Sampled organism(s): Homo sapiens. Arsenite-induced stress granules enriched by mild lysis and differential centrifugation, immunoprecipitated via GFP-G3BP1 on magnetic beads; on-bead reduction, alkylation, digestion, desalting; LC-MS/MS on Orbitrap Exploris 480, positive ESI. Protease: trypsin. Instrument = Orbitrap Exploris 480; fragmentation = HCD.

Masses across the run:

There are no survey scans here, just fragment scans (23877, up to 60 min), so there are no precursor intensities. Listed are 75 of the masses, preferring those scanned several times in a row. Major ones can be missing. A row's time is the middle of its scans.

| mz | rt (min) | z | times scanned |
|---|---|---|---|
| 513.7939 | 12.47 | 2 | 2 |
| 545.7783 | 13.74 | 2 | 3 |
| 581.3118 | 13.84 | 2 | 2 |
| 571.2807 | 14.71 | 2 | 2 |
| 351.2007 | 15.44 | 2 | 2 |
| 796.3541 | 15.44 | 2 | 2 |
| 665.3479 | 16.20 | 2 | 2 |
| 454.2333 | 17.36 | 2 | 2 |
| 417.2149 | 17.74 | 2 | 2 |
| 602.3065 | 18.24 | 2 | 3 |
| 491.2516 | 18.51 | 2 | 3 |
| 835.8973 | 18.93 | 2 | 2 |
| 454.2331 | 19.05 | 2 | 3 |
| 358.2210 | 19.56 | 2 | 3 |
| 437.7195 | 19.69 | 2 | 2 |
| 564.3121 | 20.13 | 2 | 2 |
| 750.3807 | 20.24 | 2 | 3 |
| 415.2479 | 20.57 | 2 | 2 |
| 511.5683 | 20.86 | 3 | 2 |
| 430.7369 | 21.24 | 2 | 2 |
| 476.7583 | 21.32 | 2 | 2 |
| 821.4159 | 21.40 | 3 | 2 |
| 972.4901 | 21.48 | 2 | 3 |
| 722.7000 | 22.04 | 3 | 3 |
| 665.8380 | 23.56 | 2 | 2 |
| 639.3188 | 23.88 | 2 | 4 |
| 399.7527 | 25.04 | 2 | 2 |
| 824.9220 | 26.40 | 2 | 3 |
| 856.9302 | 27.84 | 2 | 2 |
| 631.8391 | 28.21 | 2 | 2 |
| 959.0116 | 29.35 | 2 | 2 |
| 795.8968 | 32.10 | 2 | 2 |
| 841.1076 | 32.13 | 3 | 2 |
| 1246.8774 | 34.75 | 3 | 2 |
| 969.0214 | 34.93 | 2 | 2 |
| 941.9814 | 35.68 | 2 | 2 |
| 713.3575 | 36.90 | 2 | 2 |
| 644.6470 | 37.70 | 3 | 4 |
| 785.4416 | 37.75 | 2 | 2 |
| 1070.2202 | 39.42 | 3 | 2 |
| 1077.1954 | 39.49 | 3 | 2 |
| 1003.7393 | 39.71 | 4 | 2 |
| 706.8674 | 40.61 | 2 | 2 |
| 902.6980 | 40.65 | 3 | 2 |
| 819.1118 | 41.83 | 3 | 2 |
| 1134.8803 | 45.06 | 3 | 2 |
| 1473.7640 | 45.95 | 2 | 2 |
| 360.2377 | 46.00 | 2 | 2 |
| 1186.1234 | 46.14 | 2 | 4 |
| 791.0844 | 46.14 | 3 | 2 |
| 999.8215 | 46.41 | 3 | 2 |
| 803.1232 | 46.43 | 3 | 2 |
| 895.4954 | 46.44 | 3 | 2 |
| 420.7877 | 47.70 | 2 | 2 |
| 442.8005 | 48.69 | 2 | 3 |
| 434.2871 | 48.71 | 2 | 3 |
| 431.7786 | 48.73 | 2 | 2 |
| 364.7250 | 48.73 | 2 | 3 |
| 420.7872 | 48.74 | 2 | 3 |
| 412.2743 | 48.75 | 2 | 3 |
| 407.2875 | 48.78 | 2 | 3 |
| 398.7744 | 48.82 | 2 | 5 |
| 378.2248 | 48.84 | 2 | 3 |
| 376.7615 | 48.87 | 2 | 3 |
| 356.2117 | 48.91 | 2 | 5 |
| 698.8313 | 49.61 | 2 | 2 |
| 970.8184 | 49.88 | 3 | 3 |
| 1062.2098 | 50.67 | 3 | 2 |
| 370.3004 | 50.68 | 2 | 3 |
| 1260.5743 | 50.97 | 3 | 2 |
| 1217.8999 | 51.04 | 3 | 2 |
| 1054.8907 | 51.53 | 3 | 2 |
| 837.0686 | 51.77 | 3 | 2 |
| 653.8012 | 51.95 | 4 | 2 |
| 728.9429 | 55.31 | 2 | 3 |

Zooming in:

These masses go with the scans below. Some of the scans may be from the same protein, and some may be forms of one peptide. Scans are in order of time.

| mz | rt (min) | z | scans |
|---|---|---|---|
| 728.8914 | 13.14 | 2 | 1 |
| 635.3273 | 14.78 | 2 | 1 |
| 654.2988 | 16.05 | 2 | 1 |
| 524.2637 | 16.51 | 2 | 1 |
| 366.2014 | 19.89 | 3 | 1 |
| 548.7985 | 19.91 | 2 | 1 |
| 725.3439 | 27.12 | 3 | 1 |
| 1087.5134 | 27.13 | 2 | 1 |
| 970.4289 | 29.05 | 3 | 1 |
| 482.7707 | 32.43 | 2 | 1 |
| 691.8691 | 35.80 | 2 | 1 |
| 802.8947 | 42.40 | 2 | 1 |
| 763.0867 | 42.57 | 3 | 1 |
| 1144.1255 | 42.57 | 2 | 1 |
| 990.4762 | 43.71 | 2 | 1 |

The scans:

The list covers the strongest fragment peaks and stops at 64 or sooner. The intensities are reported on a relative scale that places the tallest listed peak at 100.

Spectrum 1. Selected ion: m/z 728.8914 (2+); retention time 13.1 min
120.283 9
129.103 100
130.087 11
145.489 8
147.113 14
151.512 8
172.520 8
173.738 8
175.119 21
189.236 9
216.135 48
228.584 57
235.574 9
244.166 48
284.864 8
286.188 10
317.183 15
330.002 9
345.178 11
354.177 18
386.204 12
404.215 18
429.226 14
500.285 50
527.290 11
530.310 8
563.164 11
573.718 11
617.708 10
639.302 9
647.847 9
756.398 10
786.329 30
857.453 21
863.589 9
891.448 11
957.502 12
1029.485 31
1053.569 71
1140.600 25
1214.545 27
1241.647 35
Best hit: SKTSPVTQQPQQK
Probability correct: 99%
Other candidates: none found
Source protein: Exonuclease 3'-5' domain-containing protein 2 (EXD2, Q9NVH0)
Explained peaks:
y1-H2O 129.103
y1-NH3 130.087
y1 147.113
b2 216.135
b3 317.183
QQP internal 354.177
b4-H2O 386.204
b4 404.215
y7^2+ 429.226
y4 500.285
y9^2+ 527.290
y6 756.398
y7 857.453
b9 957.502
y9 1053.569
y10 1140.600
y11 1241.647

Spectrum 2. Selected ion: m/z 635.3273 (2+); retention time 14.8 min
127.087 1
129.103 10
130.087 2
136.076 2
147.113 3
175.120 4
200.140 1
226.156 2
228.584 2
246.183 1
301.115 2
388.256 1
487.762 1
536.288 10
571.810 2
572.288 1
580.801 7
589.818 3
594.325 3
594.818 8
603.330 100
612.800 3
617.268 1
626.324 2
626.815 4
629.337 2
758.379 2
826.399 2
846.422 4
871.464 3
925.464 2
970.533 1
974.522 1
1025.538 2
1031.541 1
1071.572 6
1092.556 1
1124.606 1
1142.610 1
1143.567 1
Best hit: GP(+15.99)GGPR(+28.03)GGLGGGMR
Probability correct: 25%
Other candidates: GPGGPR(+28.03)GGLGGGM(+15.99)R (5%)
Source protein: Ras GTPase-activating protein-binding protein 1 (G3BP1, Q13283), if the peptide is right
Explained peaks (first sequence):
y1 175.120
parent-H2O^2+ 626.324
parent-NH3^2+ 626.815
y9-NH3 871.464
y11-NH3 1025.538

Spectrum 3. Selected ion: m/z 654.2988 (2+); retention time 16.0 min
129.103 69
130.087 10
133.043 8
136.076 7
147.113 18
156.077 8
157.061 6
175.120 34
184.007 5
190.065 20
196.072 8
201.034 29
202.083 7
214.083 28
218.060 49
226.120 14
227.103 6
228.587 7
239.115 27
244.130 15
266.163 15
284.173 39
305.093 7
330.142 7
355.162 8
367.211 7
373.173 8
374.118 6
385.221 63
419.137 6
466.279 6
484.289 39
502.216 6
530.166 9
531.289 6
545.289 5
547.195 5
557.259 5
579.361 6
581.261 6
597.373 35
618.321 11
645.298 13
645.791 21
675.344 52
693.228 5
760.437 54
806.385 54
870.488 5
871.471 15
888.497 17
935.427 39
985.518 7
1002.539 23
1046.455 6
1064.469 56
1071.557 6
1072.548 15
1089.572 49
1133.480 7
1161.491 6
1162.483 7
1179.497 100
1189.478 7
Best hit: KDEEMGSLQDR
Probability correct: 99%
Other candidates: none found
Source protein: Centrosomal protein of 128 kDa (CEP128, Q6ZU80)
Explained peaks:
y1 175.120
b2-H2O 226.120
b2-NH3 227.103
b2 244.130
b3-H2O 355.162
b3 373.173
DEE internal 374.118
b4 502.216
y4 531.289
y5 618.321
parent-H2O^2+ 645.298
parent-NH3^2+ 645.791
y6 675.344
y7 806.385
y8 935.427
y9-H2O 1046.455
y9 1064.469
b10 1133.480
y10-H2O 1161.491
y10 1179.497

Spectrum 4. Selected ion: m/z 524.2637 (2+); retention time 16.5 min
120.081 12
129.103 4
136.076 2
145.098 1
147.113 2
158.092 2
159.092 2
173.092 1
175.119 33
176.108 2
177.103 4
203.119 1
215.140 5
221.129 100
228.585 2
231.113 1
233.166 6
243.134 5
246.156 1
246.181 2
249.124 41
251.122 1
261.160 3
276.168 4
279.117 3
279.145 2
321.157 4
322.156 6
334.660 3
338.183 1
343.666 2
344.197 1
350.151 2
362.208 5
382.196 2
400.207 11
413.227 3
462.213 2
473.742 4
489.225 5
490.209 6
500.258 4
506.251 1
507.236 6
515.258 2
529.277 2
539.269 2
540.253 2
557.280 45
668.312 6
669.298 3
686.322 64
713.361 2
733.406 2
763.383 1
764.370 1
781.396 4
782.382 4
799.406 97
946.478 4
Best hit: TFLEGSHTR
Probability correct: 99%
Other candidates: none found
Source protein: Centrosomal protein of 128 kDa (CEP128, Q6ZU80)
Explained peaks:
immonium F 120.081
y1-NH3 158.092
y1 175.119
LE-CO internal 215.140
a2 221.129
b2-H2O 231.113
FL-CO internal 233.166
LE internal 243.134
b2 249.124
FL internal 261.160
y2 276.168
y5^2+ 279.145
y6-H2O^2+ 334.660
y6^2+ 343.666
b3-H2O 344.197
b3 362.208
y7^2+ 400.207
y3 413.227
y8^2+ 473.742
y4 500.258
parent-H2O^2+ 515.258
y5-H2O 539.269
y5-NH3 540.253
y5 557.280
y6-H2O 668.312
y6-NH3 669.298
y6 686.322
y7-H2O 781.396
y7-NH3 782.382
y7 799.406
y8 946.478

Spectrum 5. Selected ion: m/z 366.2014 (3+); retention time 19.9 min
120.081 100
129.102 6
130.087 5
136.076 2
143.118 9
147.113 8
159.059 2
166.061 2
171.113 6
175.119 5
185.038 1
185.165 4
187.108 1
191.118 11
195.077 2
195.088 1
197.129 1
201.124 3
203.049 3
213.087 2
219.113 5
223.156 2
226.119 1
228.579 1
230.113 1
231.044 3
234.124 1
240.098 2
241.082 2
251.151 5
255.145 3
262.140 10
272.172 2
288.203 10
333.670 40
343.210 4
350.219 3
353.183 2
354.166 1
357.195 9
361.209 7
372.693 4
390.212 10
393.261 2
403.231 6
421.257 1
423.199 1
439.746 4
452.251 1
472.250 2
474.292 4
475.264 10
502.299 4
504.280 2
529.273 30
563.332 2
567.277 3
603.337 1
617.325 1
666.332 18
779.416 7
Best hit: FAVLHGEAPR
Probability correct: 99%
Other candidates: none found
Source protein: Eukaryotic translation initiation factor 3 subunit B (EIF3B, P55884)
Explained peaks:
immonium F 120.081
AV-CO internal 143.118
AV internal 171.113
y1 175.119
a2 191.118
HG internal 195.088
b2 219.113
LH-CO internal 223.156
LH internal 251.151
y2-NH3 255.145
y2 272.172
y6^2+ 333.670
y3 343.210
VLH internal 350.219
y7^2+ 390.212
AVLH internal 421.257
y8^2+ 439.746
y4 472.250
y9^2+ 475.264
y5 529.273
y6 666.332
y7 779.416

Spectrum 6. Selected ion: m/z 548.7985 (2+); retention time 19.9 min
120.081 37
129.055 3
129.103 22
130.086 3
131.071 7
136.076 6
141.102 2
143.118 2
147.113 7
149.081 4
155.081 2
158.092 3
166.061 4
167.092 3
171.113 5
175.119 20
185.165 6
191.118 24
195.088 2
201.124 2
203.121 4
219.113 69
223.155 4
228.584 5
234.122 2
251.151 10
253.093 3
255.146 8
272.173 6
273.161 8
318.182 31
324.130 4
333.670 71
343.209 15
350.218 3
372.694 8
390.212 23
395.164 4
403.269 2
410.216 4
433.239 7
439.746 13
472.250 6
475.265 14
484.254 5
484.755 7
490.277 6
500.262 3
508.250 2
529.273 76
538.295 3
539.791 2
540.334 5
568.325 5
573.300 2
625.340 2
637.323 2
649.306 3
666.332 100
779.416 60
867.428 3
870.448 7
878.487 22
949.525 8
The same neutral mass as scan 5, at another charge and at about the same time. Recurring here: scan 5's y4, y5, y6, y6^2+, y7, y7^2+, y8^2+ and y9^2+.
Best hit: FAVLHGEAPR
Probability correct: 99%
Other candidates: none found
Source protein: Eukaryotic translation initiation factor 3 subunit B (EIF3B, P55884)
Explained peaks:
immonium F 120.081
AV-CO internal 143.118
y1-NH3 158.092
HG-CO internal 167.092
AV internal 171.113
y1 175.119
a2 191.118
HG internal 195.088
b2 219.113
LH-CO internal 223.155
LH internal 251.151
y2-NH3 255.146
y2 272.173
b3 318.182
HGE internal 324.130
y6^2+ 333.670
y3 343.209
VLH internal 350.218
y7^2+ 390.212
y8^2+ 439.746
y4 472.250
y9^2+ 475.265
y5 529.273
parent-H2O^2+ 539.791
a5 540.334
b5 568.325
y6-NH3 649.306
y6 666.332
y7 779.416
y8 878.487
y9 949.525

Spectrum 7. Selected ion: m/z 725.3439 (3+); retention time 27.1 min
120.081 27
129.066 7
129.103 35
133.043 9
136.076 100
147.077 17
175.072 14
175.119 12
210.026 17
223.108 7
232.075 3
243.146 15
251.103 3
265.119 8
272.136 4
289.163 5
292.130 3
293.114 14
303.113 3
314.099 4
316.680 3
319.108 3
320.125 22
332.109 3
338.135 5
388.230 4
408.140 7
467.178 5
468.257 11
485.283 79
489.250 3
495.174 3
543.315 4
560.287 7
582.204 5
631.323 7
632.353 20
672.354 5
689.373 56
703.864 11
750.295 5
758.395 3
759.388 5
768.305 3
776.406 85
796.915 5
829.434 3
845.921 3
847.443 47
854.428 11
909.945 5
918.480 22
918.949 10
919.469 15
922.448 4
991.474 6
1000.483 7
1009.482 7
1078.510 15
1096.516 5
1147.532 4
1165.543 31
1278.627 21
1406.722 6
Best hit: FLTDRVDAC(+57.02)SDQDNVYKK
Probability correct: 60%
Other candidates: none found
Source protein: Zinc finger protein 654 (ZNF654, Q8IZM8), if the peptide is right
Explained peaks:
immonium F 120.081
y1-H2O 129.103
immonium C(cam) 133.043
immonium Y 136.076
b2-H2O 243.146
AC(+57.02)S internal 319.108
b7-H2O 829.434
b7 847.443
b8 918.480
y8-H2O 991.474
b9 1078.510
y9 1096.516
b10-H2O 1147.532
b10 1165.543

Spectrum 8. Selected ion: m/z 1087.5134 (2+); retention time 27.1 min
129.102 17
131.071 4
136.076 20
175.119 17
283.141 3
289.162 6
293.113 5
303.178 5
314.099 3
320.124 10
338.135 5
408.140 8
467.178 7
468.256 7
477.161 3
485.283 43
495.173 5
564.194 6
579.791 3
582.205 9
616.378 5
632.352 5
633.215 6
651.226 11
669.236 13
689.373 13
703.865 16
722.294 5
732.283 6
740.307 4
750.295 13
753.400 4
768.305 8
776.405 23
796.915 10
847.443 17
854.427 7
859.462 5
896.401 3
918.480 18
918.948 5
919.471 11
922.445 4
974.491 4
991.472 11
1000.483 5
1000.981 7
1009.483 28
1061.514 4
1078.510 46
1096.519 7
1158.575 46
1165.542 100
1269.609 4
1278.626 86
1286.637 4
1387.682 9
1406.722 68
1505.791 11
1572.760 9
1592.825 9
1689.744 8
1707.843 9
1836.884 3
Best hit: FLTDRVDAC(+57.02)SDQDNVYKK
Probability correct: 60%
Other candidates: none found
Source protein: Zinc finger protein 654 (ZNF654, Q8IZM8), if the peptide is right
Explained peaks:
y1-H2O 129.102
immonium Y 136.076
b7 847.443
b8 918.480
y8 1009.483
b9 1078.510
y9 1096.519
b10 1165.542

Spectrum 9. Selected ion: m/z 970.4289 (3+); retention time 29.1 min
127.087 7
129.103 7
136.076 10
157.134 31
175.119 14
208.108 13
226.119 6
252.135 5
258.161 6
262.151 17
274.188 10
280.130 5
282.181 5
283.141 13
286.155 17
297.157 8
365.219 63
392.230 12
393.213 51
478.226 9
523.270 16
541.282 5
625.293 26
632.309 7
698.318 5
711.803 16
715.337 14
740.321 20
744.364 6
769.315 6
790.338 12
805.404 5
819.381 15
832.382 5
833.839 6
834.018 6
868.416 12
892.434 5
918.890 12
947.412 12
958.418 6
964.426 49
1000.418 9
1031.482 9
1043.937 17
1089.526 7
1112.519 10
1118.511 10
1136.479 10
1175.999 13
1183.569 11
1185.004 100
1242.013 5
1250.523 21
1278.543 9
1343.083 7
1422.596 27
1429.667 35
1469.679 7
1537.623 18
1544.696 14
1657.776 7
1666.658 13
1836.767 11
Best hit: QPAIMPGQSYGLEDGSC(+57.02)SYKDFSESR
Probability correct: 99%
Other candidates: none found
Source protein: Heterogeneous nuclear ribonucleoprotein L (HNRNPL, P14866)
Explained peaks:
immonium Y 136.076
y1 175.119
b2-H2O 208.108
b2 226.119
y2 262.151
b3-NH3 280.130
PAI internal 282.181
PGQ internal 283.141
b3 297.157
b4-H2O 392.230
b4-NH3 393.213
y4 478.226
b5-H2O 523.270
b5 541.282
y5 625.293
y12^2+ 711.803
y6 740.321
y13^2+ 769.315
b8-H2O 805.404
y14^2+ 833.839
y7 868.416
b9-H2O 892.434
y16^2+ 918.890
parent-H2O^3+ 964.426
y17^2+ 1000.418
y8 1031.482
y18^2+ 1043.937
b11-H2O 1112.519
y9 1118.511
y20^2+ 1136.479
y21-H2O^2+ 1175.999
y21^2+ 1185.004
y22-NH3^2+ 1242.013
y22^2+ 1250.523
y10 1278.543
y12 1422.596
b14-H2O 1469.679
y13 1537.623
b15 1544.696
y14 1666.658
y16 1836.767

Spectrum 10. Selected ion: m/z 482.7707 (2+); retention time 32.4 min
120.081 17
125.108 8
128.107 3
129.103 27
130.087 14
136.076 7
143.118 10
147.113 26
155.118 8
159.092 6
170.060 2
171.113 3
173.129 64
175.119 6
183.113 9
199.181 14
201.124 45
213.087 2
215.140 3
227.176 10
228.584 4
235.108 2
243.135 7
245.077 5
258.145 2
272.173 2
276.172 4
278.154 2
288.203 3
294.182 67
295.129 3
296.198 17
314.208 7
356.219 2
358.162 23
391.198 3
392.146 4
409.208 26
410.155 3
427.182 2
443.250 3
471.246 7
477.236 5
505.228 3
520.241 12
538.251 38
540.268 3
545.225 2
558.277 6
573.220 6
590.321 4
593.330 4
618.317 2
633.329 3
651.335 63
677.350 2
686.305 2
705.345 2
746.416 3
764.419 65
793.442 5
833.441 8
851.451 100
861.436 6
Best hit: LSLLEDFK
Probability correct: 99%
Other candidates: none found
Source protein: Centrosomal protein of 128 kDa (CEP128, Q6ZU80)
Explained peaks:
immonium F 120.081
y1-H2O 129.103
y1-NH3 130.087
y1 147.113
a2 173.129
b2-H2O 183.113
LL-CO internal 199.181
b2 201.124
LE-CO internal 215.140
LL internal 227.176
LE internal 243.135
ED internal 245.077
y2-H2O 276.172
y2 294.182
b3-H2O 296.198
b3 314.208
LLE internal 356.219
LED internal 358.162
y3-H2O 391.198
EDF internal 392.146
y3 409.208
SLLE internal 443.250
LLED internal 471.246
LEDF internal 505.228
y4-H2O 520.241
y4 538.251
y5-H2O 633.329
y5 651.335
y6-H2O 746.416
y6 764.419
y7-H2O 833.441
y7 851.451

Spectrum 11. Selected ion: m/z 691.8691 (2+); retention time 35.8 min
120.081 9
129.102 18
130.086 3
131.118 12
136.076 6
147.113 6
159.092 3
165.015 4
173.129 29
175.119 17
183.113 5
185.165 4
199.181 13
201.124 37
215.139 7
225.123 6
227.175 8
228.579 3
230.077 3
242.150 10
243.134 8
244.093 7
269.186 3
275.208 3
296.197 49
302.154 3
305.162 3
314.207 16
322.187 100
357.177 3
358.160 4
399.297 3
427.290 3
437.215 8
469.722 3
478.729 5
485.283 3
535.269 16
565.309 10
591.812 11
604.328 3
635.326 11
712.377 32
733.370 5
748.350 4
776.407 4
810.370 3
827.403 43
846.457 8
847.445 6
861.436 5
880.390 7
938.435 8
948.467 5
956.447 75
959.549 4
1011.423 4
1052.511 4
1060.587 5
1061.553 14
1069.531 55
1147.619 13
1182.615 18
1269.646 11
Relative to scan 10, the neutral mass is about 418.20 Da heavier. Recurring here: that scan's b2 and b3. Moved by the same mass: scan 10's y1 to 565.309 (y4 here), y2 to 712.377 (y5 here), y3 to 827.403 (y6 here), y4 to 956.447 (y7 here), y5 to 1069.531 (y8 here).
Best hit: LSLLEDFKDFR
Probability correct: 99%
Other candidates: none found
Source protein: Centrosomal protein of 128 kDa (CEP128, Q6ZU80)
Explained peaks:
immonium F 120.081
a2 173.129
y1 175.119
b2-H2O 183.113
LL-CO internal 199.181
b2 201.124
LE-CO internal 215.139
LE-H2O internal 225.123
LL internal 227.175
LE internal 243.134
b3-H2O 296.197
y2-NH3 305.162
b3 314.207
y2 322.187
LED internal 358.160
a4 399.297
b4 427.290
y3 437.215
y7-H2O^2+ 469.722
y7^2+ 478.729
y8^2+ 535.269
y4 565.309
y9^2+ 591.812
y10^2+ 635.326
y5 712.377
y6-NH3 810.370
y6 827.403
y7-H2O 938.435
y7 956.447
y8-NH3 1052.511
b9 1061.553
y8 1069.531
y9 1182.615
y10 1269.646
Further peaks fit a co-eluting peptide: LQNELDNVSTLLEEAEKK (3+, m/z 691.70): y1 147.113, b2 242.150, y2 275.208, y5 604.328, y6 733.370, y7 846.457, y9 1060.587, y10 1147.619

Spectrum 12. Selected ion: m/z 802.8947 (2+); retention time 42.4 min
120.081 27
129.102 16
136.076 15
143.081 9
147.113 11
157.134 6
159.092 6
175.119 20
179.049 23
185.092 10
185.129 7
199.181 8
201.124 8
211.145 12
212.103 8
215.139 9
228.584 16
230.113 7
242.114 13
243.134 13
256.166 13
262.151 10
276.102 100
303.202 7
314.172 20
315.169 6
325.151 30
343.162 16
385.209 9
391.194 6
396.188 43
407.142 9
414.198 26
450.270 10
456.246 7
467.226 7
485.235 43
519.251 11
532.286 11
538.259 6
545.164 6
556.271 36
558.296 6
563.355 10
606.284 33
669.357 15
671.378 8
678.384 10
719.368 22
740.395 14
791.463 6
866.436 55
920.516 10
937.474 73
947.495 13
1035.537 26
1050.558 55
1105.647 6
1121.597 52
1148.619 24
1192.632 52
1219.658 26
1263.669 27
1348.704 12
Best hit: LLAEMLVQATQMPC(+57.02)
Probability correct: 75%
Other candidates: none found
Source protein: DNA-directed RNA polymerase, mitochondrial (POLRMT, O00411), if the peptide is right
Explained peaks:
y1 179.049
a2 199.181
y2 276.102
y3 407.142
b5 558.296
b6 671.378

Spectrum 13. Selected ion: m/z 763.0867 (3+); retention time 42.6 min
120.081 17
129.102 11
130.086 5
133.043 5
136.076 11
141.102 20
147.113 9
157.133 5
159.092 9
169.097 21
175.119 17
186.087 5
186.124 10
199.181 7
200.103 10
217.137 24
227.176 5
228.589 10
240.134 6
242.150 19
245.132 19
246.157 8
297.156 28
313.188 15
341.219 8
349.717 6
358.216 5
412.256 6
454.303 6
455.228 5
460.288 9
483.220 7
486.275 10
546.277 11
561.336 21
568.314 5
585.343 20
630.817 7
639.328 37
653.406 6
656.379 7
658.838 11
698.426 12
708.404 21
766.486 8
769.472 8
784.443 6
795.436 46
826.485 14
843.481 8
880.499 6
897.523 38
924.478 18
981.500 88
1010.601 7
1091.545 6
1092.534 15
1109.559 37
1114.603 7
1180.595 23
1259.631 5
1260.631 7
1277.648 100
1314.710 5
Best hit: MLLQVLQALPAQGESFTTLAR
Probability correct: 99%
Other candidates: none found
Source protein: DNA-directed RNA polymerase, mitochondrial (POLRMT, O00411)
Explained peaks:
immonium F 120.081
PA-CO internal 141.102
PA internal 169.097
y1 175.119
QG internal 186.087
LL-CO internal 199.181
QA internal 200.103
a2 217.137
LL internal 227.176
LQ internal 242.150
b2 245.132
y2 246.157
PAQ internal 297.156
LQA internal 313.188
LQV internal 341.219
b3 358.216
VLQA internal 412.256
LLQV internal 454.303
y4 460.288
PAQGE internal 483.220
b4 486.275
y10-H2O^2+ 546.277
y5 561.336
b5-NH3 568.314
b5 585.343
y12-NH3^2+ 630.817
y12^2+ 639.328
b6 698.426
y6 708.404
y7 795.436
b7 826.485
b8-NH3 880.499
b8 897.523
y8 924.478
y9 981.500
b9 1010.601
y10-H2O 1091.545
y10-NH3 1092.534
y10 1109.559
y11 1180.595
y12-H2O 1259.631
y12-NH3 1260.631
y12 1277.648

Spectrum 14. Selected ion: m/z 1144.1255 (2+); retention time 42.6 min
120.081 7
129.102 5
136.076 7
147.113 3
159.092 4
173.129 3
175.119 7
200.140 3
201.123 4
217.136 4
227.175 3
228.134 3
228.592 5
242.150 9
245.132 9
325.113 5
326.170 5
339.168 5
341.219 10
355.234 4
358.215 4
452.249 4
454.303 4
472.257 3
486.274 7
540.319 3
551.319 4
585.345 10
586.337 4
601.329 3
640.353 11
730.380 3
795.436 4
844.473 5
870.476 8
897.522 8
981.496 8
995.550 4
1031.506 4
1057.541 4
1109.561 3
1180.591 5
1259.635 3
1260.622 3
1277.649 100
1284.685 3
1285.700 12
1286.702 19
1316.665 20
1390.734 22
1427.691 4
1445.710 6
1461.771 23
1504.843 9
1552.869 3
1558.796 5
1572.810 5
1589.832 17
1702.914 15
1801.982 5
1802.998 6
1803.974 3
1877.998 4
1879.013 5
The same neutral mass as scan 13, in a different charge state and at about the same time. The peaks in common include that scan's b5, b8, y1, y7, y9, y10, y11 and y12.
Best hit: MLLQVLQALPAQGESFTTLAR
Probability correct: 99%
Other candidates: none found
Source protein: DNA-directed RNA polymerase, mitochondrial (POLRMT, O00411)
Explained peaks:
immonium F 120.081
y1 175.119
QV-CO internal 200.140
a2 217.136
QV internal 228.134
LQ internal 242.150
b2 245.132
LQV internal 341.219
LLQ internal 355.234
b3 358.215
LLQV internal 454.303
b4 486.274
b5 585.345
y7 795.436
b8 897.522
y9 981.496
y10 1109.561
y11 1180.591
y12-H2O 1259.635
y12-NH3 1260.622
y12 1277.649
y13 1390.734
y14 1461.771
y15-NH3 1572.810
y15 1589.832
y16 1702.914
y17 1801.982
y17 isotope 1802.998
Further peaks fit a co-eluting peptide: LLC(+57.02)ETLLEPGC(+57.02)QLESLWVK (2+, m/z 1144.59): y1 147.113, b2 227.175, b6 730.380, y11 1316.665, y12 1445.710, y13 1558.796

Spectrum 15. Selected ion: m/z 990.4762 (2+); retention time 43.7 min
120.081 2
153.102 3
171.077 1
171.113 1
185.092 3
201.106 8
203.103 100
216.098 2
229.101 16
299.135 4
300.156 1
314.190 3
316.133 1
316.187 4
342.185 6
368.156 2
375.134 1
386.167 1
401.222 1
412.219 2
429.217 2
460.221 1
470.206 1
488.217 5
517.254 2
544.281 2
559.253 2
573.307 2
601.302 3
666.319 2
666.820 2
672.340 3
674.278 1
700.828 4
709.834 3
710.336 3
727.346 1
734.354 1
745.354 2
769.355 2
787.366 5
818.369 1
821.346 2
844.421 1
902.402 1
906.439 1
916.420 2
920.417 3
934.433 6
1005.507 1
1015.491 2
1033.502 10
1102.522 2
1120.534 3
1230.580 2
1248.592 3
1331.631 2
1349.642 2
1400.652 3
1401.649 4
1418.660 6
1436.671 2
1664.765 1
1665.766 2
Best hit: not identified

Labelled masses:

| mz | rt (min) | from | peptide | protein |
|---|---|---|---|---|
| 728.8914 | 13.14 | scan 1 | SKTSPVTQQPQQK | EXD2 |
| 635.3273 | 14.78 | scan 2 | GP(+15.99)GGPR(+28.03)GGLGGGMR (only a guess) | G3BP1, if the peptide is right |
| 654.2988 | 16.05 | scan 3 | KDEEMGSLQDR | CEP128 |
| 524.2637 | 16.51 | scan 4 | TFLEGSHTR | CEP128 |
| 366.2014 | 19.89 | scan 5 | FAVLHGEAPR | EIF3B |
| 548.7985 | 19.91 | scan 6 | FAVLHGEAPR | EIF3B |
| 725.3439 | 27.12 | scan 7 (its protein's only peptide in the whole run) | FLTDRVDAC(+57.02)SDQDNVYKK (uncertain) | ZNF654, if the peptide is right (rests on one peptide) |
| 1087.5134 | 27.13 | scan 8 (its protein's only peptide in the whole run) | FLTDRVDAC(+57.02)SDQDNVYKK (uncertain) | ZNF654, if the peptide is right (rests on one peptide) |
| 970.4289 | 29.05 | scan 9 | QPAIMPGQSYGLEDGSC(+57.02)SYKDFSESR | HNRNPL |
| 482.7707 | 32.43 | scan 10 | LSLLEDFK | CEP128 |
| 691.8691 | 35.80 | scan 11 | LSLLEDFKDFR | CEP128 |
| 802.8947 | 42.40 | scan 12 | LLAEMLVQATQMPC(+57.02) (uncertain) | POLRMT, if the peptide is right |
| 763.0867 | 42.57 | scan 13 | MLLQVLQALPAQGESFTTLAR | POLRMT |
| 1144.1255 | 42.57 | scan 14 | MLLQVLQALPAQGESFTTLAR | POLRMT |
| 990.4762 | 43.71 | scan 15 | unlabelled | - |

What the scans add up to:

- Scans 3, 4, 10 and 11: 4 peptides of Centrosomal protein of 128 kDa (CEP128, Q6ZU80). These scans cover residues 944-954, 976-986 and 1028-1036 of its 1094 residues.